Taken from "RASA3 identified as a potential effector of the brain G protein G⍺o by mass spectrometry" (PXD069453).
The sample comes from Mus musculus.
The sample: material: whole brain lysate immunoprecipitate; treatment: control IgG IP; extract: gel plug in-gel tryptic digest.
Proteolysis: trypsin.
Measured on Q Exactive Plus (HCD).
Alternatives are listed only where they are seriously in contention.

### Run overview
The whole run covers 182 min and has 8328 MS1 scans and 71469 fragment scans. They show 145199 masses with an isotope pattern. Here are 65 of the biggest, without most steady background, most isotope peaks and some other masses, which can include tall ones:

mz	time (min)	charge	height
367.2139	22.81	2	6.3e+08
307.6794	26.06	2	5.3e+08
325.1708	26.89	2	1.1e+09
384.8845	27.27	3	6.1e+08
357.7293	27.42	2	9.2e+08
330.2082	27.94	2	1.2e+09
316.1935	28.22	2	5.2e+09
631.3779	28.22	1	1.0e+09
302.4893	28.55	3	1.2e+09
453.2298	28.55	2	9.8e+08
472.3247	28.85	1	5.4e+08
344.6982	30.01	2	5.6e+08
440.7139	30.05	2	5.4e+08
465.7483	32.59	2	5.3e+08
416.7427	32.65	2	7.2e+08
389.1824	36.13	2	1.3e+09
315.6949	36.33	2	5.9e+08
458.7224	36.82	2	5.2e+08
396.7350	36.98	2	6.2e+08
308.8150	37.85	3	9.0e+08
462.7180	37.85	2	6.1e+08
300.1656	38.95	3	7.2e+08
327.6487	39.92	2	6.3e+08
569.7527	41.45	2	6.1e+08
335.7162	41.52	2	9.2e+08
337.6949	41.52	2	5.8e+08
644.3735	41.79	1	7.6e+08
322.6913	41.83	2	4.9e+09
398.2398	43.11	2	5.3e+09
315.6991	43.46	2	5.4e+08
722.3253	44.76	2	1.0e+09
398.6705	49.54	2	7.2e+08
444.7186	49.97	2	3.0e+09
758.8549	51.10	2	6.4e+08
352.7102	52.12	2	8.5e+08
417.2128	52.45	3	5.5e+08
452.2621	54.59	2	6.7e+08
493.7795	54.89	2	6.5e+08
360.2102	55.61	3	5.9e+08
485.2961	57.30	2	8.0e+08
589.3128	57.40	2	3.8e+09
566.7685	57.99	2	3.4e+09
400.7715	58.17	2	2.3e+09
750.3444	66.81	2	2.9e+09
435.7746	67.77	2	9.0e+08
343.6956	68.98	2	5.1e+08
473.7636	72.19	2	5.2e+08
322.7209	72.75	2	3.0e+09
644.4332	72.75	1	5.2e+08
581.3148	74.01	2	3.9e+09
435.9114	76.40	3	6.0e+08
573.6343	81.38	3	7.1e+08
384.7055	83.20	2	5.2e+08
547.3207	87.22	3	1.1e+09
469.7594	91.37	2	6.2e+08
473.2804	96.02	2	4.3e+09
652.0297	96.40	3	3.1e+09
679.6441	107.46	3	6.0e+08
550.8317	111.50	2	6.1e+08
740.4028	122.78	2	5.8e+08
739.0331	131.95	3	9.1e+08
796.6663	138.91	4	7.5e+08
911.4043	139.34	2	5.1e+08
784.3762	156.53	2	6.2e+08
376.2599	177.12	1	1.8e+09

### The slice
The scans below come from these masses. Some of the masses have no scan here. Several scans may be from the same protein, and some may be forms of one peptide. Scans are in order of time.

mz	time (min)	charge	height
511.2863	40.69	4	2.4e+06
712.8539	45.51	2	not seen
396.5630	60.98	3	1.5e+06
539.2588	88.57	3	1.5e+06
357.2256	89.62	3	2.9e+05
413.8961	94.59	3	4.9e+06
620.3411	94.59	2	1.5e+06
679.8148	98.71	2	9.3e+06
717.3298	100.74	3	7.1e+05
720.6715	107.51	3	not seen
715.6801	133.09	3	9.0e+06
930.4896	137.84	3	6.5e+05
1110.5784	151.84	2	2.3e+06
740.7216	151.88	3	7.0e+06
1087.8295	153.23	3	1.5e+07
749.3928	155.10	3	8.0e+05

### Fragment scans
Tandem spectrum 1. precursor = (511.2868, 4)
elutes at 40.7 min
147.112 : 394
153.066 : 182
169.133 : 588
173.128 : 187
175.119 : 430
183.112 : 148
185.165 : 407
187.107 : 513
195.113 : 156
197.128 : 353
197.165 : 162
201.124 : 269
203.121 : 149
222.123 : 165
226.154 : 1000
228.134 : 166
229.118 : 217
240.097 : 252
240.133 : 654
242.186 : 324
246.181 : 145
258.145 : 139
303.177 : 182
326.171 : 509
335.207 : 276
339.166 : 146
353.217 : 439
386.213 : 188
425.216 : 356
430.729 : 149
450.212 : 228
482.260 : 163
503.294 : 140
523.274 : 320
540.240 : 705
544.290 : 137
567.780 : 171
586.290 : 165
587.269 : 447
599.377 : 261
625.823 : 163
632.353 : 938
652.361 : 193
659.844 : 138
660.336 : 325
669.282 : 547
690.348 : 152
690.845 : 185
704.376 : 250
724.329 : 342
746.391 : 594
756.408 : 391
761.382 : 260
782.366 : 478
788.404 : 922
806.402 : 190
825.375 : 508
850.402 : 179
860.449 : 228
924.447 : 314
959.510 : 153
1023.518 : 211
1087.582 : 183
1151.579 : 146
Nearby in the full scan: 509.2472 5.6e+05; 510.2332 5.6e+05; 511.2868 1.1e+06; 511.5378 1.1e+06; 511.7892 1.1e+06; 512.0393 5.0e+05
Peak identities:
* 175.119 = y1
* 242.186 = b2
* 303.177 = y2
* 326.171 = int. PVE
* 386.213 = y3-CH4SO
* 450.212 = y3
* 523.274 = y4-CH4SO
* 567.780 = y9-NH3++
* 587.269 = y4
* 625.823 = y10++
* 652.361 = int. PVEVQV
* 660.336 = y5-CH4SO
* 690.348 = y11++
* 690.845 = y11++ iso1
* 724.329 = y5
* 756.408 = y13-CH4SO++
* 761.382 = y6-CH4SO
* 788.404 = y13++
* 825.375 = y6
* 860.449 = y7-CH4SO
* 924.447 = y7
* 959.510 = y8-CH4SO
* 1023.518 = y8
* 1087.582 = y9-CH4SO
* 1151.579 = y9
Possible peptides: {"IKPKPVEVQVVTHHM[Oxidation]QR": 0.99}
From: Actin-related protein 3B (Actr3b, Q641P0)

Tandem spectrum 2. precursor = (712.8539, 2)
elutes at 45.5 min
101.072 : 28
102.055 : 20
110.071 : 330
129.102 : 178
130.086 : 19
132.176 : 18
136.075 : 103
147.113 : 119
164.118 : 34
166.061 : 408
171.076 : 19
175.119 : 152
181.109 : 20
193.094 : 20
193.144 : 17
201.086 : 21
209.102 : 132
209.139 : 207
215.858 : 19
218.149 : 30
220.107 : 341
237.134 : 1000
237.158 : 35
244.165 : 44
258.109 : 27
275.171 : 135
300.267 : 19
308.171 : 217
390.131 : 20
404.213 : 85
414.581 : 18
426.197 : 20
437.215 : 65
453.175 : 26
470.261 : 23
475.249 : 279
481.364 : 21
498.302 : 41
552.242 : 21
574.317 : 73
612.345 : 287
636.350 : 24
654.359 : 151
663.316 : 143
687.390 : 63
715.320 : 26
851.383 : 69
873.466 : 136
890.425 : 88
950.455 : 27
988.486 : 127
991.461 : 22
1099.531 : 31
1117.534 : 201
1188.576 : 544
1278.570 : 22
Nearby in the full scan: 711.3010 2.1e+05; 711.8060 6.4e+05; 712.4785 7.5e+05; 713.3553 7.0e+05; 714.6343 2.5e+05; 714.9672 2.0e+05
Peak identities: -
Possible peptides: unknown

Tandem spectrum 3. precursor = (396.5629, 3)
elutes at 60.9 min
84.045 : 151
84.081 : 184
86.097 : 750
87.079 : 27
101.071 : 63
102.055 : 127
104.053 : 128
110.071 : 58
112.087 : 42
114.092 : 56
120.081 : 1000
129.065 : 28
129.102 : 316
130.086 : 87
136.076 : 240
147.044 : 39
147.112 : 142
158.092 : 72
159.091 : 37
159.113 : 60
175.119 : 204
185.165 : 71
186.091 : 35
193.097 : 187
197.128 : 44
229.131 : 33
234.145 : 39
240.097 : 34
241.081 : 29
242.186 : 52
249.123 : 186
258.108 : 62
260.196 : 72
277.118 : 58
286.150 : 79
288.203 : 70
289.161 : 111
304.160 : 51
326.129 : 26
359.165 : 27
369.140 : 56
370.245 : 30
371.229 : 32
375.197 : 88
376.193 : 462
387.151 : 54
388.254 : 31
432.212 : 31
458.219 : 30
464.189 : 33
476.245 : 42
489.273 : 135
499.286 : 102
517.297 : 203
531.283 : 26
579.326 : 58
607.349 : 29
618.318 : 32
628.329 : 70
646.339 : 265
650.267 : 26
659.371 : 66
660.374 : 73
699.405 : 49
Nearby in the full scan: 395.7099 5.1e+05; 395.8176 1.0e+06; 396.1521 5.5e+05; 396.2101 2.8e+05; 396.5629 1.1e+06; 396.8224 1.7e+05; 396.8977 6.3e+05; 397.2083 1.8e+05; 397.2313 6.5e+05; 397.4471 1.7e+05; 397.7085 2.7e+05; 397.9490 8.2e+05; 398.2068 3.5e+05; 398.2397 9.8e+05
Peak identities:
* 84.045 = imm(E-H2O)
* 84.081 = imm(K-NH3)
* 86.097 = imm(L/I)
* 101.071 = imm(Q)
* 102.055 = imm(E)
* 112.087 = imm(R-NH3)
* 158.092 = y1-NH3
* 175.119 = y1
* 242.186 = b2
* 289.161 = y3
* 359.165 = y4-NH3
* 376.193 = y4
* 489.273 = y5
* 618.318 = y6
* 699.405 = b6
Possible peptides: {"LKLSQELSGGR": 0.99}
From: Actin-related protein 3B (Actr3b, Q641P0)

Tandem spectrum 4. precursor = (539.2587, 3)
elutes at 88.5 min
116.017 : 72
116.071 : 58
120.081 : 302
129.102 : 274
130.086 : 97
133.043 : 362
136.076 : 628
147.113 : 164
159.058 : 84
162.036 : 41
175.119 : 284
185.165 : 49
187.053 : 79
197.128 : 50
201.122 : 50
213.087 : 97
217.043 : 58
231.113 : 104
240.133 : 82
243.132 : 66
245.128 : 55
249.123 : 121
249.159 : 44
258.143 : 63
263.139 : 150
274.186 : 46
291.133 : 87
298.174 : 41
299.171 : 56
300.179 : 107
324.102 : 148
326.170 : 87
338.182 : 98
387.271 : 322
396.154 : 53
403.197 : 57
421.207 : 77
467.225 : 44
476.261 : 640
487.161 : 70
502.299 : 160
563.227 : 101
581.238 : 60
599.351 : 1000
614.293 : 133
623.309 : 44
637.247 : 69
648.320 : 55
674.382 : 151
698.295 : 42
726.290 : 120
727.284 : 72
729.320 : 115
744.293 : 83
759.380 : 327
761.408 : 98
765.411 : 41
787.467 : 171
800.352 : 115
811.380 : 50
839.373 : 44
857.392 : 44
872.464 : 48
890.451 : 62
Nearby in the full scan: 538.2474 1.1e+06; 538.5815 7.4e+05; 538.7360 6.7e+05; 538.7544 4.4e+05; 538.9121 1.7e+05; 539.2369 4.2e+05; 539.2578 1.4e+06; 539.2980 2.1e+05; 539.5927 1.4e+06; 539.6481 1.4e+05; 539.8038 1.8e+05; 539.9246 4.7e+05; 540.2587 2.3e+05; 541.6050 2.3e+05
Peak identities:
* 133.043 = imm(C(cam))
* 136.076 = imm(Y)
* 175.119 = y1
* 213.087 = int. PD
* 240.133 = b2-H2O
* 258.143 = b2
* 274.186 = y2
* 300.179 = y5++
* 324.102 = int. YC[Carbamidomethyl]
* 326.170 = int. PDI
* 387.271 = y3
* 403.197 = b3-H2O
* 421.207 = b3
* 487.161 = int. YC[Carbamidomethyl]Y
* 502.299 = y4
* 563.227 = b4-H2O
* 581.238 = b4
* 599.351 = y5
* 726.290 = b5-H2O
* 744.293 = b5
* 759.380 = y6
* 839.373 = b6-H2O
* 857.392 = b6
* 872.464 = y7
Possible peptides: {"EKYC[Carbamidomethyl]YIC[Carbamidomethyl]PDIVR": 0.99}
From: Actin-related protein 3B (Actr3b, Q641P0)

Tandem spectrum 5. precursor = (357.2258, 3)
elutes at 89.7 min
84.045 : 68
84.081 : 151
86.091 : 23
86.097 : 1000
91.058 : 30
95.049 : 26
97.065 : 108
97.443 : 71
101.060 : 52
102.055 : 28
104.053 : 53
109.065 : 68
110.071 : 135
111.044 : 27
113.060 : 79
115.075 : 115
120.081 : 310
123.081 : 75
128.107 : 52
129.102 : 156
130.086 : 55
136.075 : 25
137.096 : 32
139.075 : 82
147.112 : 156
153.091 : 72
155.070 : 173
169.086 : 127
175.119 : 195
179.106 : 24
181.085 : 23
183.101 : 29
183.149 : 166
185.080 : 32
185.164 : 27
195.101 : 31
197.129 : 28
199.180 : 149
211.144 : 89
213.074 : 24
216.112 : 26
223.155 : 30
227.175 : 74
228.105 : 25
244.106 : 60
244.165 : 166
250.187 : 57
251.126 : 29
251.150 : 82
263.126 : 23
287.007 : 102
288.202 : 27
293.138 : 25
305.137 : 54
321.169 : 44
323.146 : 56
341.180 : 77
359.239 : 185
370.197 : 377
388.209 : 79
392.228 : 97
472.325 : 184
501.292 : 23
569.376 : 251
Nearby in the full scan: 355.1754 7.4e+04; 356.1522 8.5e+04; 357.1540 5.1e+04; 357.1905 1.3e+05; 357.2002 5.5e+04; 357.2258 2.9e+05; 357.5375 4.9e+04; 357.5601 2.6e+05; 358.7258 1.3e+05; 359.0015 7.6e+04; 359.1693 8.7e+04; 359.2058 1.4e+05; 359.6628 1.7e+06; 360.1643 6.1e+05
Peak identities:
* 86.097 = imm(L/I)
* 110.071 = imm(H)
* 175.119 = y1
* 183.149 = int. IP-CO
* 199.180 = int. LL-CO
* 211.144 = int. IP
* 223.155 = a2
* 227.175 = int. LL
* 251.150 = b2
* 359.239 = y3
* 370.197 = b3-H2O
* 388.209 = b3
* 472.325 = y4
* 501.292 = b4
* 569.376 = y5
Possible peptides: {"HIHIPLLAR": 0.85, "TRRSPALLR": 0.10}
The fragments do not clearly separate these candidates.

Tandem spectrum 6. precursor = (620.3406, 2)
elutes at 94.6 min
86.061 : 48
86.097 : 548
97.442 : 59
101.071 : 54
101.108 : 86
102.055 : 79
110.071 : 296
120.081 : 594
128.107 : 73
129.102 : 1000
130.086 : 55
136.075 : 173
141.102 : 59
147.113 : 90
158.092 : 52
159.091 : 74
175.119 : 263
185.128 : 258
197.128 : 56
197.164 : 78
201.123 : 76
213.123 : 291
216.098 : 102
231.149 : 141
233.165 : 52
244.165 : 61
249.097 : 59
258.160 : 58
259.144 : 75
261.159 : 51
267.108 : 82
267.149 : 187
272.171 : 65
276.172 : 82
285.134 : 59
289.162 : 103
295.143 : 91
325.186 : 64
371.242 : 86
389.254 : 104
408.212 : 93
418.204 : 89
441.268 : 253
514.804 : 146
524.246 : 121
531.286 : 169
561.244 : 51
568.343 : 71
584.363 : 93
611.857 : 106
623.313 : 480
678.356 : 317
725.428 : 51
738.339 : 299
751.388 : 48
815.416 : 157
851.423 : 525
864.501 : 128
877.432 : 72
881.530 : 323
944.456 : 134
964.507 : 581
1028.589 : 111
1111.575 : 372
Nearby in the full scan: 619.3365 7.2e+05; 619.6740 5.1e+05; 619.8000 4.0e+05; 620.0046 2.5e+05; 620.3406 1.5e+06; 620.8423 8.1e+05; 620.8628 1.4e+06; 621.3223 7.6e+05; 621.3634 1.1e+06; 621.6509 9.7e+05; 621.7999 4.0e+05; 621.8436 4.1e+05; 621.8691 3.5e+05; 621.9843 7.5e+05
Peak identities:
* 86.097 = imm(L/I)
* 101.108 = a1
* 102.055 = imm(E)
* 120.081 = imm(F)
* 136.075 = imm(Y)
* 158.092 = y1-NH3
* 175.119 = y1
* 233.165 = int. FI-CO
* 258.160 = b2-H2O
* 259.144 = b2-NH3
* 261.159 = int. FI
* 276.172 = b2
* 371.242 = b3-H2O
* 389.254 = b3
* 441.268 = int. IIDV
* 524.246 = y4
* 623.313 = y5
* 738.339 = y6
* 851.423 = y7
* 964.507 = y8
* 1111.575 = y9
Possible peptides: {"KFIIDVGYER": 0.99}
From: Actin-related protein 3B (Actr3b, Q641P0)

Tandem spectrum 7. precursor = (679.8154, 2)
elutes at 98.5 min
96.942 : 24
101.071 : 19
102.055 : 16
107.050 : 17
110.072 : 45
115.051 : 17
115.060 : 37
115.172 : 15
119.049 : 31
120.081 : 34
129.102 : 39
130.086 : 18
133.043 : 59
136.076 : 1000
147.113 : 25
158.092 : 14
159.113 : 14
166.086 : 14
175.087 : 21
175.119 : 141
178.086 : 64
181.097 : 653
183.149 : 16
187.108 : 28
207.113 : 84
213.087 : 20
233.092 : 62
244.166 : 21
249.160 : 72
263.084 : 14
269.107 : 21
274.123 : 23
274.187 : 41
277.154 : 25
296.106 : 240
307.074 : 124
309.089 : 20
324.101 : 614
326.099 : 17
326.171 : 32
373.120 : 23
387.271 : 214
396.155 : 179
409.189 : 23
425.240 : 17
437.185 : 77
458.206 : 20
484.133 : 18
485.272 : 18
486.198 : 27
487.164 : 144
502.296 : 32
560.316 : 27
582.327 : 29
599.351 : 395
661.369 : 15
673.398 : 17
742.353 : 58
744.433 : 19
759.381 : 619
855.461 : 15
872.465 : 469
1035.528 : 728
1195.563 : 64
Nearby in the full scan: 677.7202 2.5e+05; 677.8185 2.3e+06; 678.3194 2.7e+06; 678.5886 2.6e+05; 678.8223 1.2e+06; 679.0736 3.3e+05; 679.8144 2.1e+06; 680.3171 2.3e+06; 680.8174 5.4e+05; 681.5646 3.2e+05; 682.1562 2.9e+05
Against scan 4, this peptide measures about 257.14 Da lighter. Recurring here: scan 4's y1, y2, y3, y4, y5, y6 and y7. Moved by the same mass: that scan's b4 to 324.101 (b2 here), b5 to 487.164 (b3 here).
Peak identities:
* 133.043 = imm(C(cam))
* 136.076 = imm(Y)
* 158.092 = y1-NH3
* 175.119 = y1
* 213.087 = int. PD
* 249.160 = int. YI-CO
* 274.123 = int. IC[Carbamidomethyl]
* 274.187 = y2
* 277.154 = int. YI
* 296.106 = a2
* 324.101 = b2
* 326.171 = int. PDI
* 373.120 = int. C[Carbamidomethyl]PD
* 387.271 = y3
* 425.240 = int. PDIV
* 437.185 = int. C[Carbamidomethyl]YI
* 485.272 = y4-NH3
* 486.198 = int. IC[Carbamidomethyl]PD
* 487.164 = b3
* 502.296 = y4
* 582.327 = y5-NH3
* 599.351 = y5
* 742.353 = y6-NH3
* 759.381 = y6
* 872.465 = y7
* 1035.528 = y8
* 1195.563 = y9
Possible peptides: {"YC[Carbamidomethyl]YIC[Carbamidomethyl]PDIVR": 0.99}
From: Actin-related protein 3B (Actr3b, Q641P0)

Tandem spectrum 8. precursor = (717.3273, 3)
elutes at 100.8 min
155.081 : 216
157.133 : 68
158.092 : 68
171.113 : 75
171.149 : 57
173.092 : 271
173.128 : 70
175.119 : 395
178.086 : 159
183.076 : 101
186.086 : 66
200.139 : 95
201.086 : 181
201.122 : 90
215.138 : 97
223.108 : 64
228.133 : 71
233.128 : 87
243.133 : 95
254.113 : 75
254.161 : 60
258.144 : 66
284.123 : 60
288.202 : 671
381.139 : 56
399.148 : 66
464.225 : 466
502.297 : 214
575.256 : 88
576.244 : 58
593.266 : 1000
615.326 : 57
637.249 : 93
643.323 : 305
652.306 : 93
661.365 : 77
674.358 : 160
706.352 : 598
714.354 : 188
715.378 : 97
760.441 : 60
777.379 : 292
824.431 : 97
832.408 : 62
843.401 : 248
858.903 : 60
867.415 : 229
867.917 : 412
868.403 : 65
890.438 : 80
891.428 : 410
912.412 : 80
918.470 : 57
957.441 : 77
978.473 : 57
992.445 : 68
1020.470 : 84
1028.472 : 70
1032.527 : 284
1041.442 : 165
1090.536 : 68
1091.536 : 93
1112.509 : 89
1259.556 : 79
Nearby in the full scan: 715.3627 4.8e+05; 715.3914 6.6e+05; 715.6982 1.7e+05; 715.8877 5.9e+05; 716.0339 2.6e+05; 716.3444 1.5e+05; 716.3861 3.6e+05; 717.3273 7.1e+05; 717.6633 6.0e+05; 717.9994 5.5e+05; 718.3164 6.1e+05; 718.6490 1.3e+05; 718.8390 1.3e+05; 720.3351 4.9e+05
Peak identities:
* 158.092 = y1-NH3
* 173.092 = a2
* 175.119 = y1
* 183.076 = b2-H2O
* 186.086 = int. NA
* 201.086 = b2
* 215.138 = int. IE-CO
* 243.133 = int. IE
* 254.161 = int. PR
* 284.123 = b3-H2O
* 399.148 = b4-H2O
* 464.225 = y3
* 575.256 = y4-H2O
* 576.244 = y4-NH3
* 593.266 = y4
* 643.323 = int. PRPYE
* 652.306 = b6-H2O
* 706.352 = y5
* 714.354 = int. PRPYEA
* 777.379 = y6
* 858.903 = y14-NH3++
* 867.415 = y14++
* 867.917 = y14++ iso1
* 891.428 = y7
* 912.412 = b8-H2O
* 1020.470 = y8
* 1112.509 = b10-H2O
* 1259.556 = b11
Possible peptides: {"EATDPRPYEAENAIESW[Oxidation]R": 0.75}
From: F-actin-capping protein subunit alpha-2 (Capza2, P47754), if the peptide is right

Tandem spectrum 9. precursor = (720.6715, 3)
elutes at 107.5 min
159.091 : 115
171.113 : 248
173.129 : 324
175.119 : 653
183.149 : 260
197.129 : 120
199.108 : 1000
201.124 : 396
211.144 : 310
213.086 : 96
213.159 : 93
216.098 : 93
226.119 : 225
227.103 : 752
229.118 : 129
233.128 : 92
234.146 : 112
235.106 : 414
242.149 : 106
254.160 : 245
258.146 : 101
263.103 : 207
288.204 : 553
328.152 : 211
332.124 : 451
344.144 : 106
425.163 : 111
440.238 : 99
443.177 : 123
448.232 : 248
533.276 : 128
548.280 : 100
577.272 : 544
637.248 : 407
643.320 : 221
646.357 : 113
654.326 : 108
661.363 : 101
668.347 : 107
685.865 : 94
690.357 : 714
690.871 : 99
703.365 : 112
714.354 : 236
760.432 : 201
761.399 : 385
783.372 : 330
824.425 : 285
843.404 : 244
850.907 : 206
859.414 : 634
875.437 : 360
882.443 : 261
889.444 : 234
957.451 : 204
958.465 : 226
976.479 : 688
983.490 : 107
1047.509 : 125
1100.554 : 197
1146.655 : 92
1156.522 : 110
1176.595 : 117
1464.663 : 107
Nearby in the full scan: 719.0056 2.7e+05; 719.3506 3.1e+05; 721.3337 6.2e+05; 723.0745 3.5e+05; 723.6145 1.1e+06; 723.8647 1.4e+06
Peak identities:
* 159.091 = imm(W)
* 175.119 = y1
* 199.108 = a2
* 213.086 = int. DP
* 227.103 = b2
* 254.160 = int. PR
* 328.152 = b3
* 425.163 = b4-H2O
* 443.177 = b4
* 448.232 = y3
* 577.272 = y4
* 643.320 = int. PRPYE
* 690.357 = y5
* 714.354 = int. PRPYEA
* 761.399 = y6
* 783.372 = b14-H2O++
* 850.907 = y14-NH3++
* 859.414 = y14++
* 875.437 = y7
* 958.465 = y16-H2O++
* 1156.522 = b10
* 1464.663 = y12
Possible peptides: {"[Delta:H(2)C(2)]-EATDPRPYEAENAIESWR": 0.90}
From: F-actin-capping protein subunit alpha-2 (Capza2, P47754)

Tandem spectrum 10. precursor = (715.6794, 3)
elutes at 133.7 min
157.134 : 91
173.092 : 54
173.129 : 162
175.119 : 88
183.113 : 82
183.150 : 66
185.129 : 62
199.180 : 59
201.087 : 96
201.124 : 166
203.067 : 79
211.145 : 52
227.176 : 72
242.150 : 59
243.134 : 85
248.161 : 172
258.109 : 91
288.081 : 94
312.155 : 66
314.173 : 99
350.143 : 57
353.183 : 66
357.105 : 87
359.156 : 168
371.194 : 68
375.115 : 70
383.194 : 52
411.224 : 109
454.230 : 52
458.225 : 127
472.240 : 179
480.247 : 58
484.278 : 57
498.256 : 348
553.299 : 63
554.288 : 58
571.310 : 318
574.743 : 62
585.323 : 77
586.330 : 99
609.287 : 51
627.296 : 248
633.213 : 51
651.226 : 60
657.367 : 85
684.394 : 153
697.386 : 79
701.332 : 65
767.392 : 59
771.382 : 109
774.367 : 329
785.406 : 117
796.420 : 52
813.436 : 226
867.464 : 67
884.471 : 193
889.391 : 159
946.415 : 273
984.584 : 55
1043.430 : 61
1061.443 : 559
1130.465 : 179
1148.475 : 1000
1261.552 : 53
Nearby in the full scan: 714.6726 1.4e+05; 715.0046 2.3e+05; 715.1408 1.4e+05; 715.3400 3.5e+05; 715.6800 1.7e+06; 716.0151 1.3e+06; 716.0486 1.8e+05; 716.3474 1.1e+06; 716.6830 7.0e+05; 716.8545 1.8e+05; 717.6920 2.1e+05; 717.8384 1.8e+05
Peak identities: -
Possible peptides: unknown

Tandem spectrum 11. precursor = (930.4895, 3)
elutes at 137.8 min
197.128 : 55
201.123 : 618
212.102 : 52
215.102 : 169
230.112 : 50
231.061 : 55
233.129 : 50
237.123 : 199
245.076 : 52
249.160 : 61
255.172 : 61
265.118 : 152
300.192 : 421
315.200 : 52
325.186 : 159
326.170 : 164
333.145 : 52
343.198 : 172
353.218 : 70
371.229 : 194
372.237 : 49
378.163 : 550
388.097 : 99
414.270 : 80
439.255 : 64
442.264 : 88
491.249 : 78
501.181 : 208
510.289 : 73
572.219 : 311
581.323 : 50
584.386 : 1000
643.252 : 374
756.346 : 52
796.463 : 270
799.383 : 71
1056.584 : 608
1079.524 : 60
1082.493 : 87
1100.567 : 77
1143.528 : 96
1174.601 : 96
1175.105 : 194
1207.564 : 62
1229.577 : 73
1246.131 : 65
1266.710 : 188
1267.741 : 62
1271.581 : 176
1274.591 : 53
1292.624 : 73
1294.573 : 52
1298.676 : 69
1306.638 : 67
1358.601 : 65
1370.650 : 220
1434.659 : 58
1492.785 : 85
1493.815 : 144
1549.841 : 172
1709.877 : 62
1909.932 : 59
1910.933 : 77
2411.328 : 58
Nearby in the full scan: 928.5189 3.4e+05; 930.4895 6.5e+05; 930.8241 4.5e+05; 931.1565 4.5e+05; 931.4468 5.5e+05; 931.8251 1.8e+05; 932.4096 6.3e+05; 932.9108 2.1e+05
Peak identities:
* 197.128 = int. PV
* 201.123 = b2
* 300.192 = b3
* 326.170 = int. PVE
* 353.218 = b4-H2O
* 371.229 = b4
* 414.270 = a5
* 439.255 = int. PVEI
* 442.264 = b5
* 510.289 = int. PVEIA
* 584.386 = y5
* 796.463 = y7
* 1056.584 = y9
* 1174.601 = y21++
* 1175.105 = y21++ iso1
* 1266.710 = y11
* 1549.841 = y14
* 1709.877 = y15
* 1909.932 = y17
* 1910.933 = y17 iso1
Possible peptides: {"SLVAAPVEIAEC[Carbamidomethyl]GPEPIPYPDPALKR": 0.90}
From: Neurobeachin (Nbea, Q9EPN1)

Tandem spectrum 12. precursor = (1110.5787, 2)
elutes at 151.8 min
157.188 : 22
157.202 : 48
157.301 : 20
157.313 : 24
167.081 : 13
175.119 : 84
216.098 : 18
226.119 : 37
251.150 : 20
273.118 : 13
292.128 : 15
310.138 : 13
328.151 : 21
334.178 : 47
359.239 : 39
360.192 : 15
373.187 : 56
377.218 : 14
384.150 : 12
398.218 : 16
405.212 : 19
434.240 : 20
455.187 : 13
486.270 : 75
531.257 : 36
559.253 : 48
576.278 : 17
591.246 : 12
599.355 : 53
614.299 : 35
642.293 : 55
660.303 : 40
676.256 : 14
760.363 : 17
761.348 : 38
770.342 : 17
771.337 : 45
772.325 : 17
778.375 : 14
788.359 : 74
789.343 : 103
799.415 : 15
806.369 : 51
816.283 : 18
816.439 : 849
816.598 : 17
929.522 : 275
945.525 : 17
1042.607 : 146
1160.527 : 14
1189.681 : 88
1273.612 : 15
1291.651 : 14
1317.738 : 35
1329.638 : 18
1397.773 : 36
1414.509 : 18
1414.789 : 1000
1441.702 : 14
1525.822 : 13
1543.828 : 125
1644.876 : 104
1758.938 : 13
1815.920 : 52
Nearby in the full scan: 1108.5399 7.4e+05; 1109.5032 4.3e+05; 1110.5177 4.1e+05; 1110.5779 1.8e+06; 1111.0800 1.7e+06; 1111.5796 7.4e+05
Peak identities:
* 175.119 = y1
* 216.098 = int. NT
* 226.119 = int. PQ
* 273.118 = int. GNT
* 292.128 = int. GYA
* 310.138 = int. TEP-H2O
* 328.151 = int. TEP
* 334.178 = b3
* 359.239 = y3
* 373.187 = int. PQF
* 377.218 = a4
* 405.212 = b4
* 486.270 = int. PQFI
* 559.253 = b6-NH3
* 576.278 = b6
* 599.355 = int. PQFII
* 660.303 = b7-NH3
* 778.375 = a8
* 788.359 = b8-H2O
* 789.343 = b8-NH3
* 799.415 = y7-NH3
* 806.369 = b8
* 816.439 = y7
* 929.522 = y8
* 1042.607 = y9
* 1160.527 = b11-H2O
* 1189.681 = y10
* 1273.612 = b12-H2O
* 1291.651 = b12
* 1317.738 = y11
* 1397.773 = y12-NH3
* 1414.789 = y12
* 1525.822 = y13-H2O
* 1543.828 = y13
* 1644.876 = y14
* 1758.938 = y15
* 1815.920 = y16
Possible peptides: {"LGYAGNTEPQFIIPSC[Carbamidomethyl]IAIR": 0.99}
From: Actin-related protein 3B (Actr3b, Q641P0)

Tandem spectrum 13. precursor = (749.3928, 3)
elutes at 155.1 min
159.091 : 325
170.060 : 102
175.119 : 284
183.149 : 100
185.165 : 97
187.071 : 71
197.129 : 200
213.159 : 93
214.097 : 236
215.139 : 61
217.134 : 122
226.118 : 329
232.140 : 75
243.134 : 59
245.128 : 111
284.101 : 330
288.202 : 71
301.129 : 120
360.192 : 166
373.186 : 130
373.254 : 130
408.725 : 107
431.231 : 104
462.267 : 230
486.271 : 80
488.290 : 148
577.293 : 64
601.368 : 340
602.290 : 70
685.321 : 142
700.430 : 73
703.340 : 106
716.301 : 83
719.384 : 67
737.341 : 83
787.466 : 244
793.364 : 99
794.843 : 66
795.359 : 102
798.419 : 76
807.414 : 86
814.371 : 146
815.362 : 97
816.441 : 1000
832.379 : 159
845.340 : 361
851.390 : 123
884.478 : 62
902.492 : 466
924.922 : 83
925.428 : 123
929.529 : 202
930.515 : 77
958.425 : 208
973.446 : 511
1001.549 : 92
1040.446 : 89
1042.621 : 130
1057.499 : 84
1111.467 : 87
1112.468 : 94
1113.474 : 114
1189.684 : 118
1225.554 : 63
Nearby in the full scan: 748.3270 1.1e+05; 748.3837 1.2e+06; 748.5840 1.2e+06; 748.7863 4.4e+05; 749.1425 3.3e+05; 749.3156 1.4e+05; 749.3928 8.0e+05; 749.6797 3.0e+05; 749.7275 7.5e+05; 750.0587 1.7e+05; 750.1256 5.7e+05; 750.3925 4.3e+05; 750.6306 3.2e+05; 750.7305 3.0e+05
Relative to scan 12, the neutral mass is about 26.01 Da heavier. The peaks in common include that scan's y1, y7, y8, y9 and y10. Moved by the same mass: scan 12's b3 to 360.192, b4 to 431.231, b6 to 602.290, b8 to 832.379.
Peak identities:
* 175.119 = y1
* 197.129 = b2
* 288.202 = y2
* 360.192 = b3
* 373.186 = int. PQF
* 408.725 = y7++
* 431.231 = b4
* 486.271 = int. PQFI
* 602.290 = b6
* 685.321 = b7-H2O
* 703.340 = b7
* 719.384 = y6
* 798.419 = y7-H2O
* 814.371 = b8-H2O
* 815.362 = b8-NH3
* 816.441 = y7
* 832.379 = b8
* 929.529 = y8
* 1042.621 = y9
* 1057.499 = b10
* 1189.684 = y10
Possible peptides: {"[Delta:H(2)C(2)]-LGYAGNTEPQFIIPSC[Carbamidomethyl]IAIR": 0.85}
From: Actin-related protein 3B (Actr3b, Q641P0)

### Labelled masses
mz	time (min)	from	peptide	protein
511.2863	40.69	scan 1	IKPKPVEVQVVTHHM[Oxidation]QR	Actr3b
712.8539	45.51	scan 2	unassigned	-
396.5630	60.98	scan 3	LKLSQELSGGR	Actr3b
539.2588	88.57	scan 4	EKYC[Carbamidomethyl]YIC[Carbamidomethyl]PDIVR	Actr3b
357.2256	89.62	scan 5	HIHIPLLAR	-
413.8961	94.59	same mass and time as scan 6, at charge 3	KFIIDVGYER	Actr3b
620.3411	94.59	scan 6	KFIIDVGYER	Actr3b
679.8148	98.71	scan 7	YC[Carbamidomethyl]YIC[Carbamidomethyl]PDIVR	Actr3b
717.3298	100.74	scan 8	EATDPRPYEAENAIESW[Oxidation]R (uncertain)	Capza2, if the peptide is right
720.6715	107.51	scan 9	[Delta:H(2)C(2)]-EATDPRPYEAENAIESWR	Capza2
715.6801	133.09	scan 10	unassigned	-
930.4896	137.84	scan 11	SLVAAPVEIAEC[Carbamidomethyl]GPEPIPYPDPALKR	Nbea
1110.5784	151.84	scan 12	LGYAGNTEPQFIIPSC[Carbamidomethyl]IAIR	Actr3b
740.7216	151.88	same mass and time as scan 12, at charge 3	LGYAGNTEPQFIIPSC[Carbamidomethyl]IAIR	Actr3b
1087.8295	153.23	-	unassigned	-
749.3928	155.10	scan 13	[Delta:H(2)C(2)]-LGYAGNTEPQFIIPSC[Carbamidomethyl]IAIR	Actr3b

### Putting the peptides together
- Scans 1, 3, 4, 6, 7, 12 and 13: 6 peptides of Actin-related protein 3B (Actr3b, Q641P0). These scans cover residues 19-38, 229-240, 266-275 and 347-374 of its 418 residues.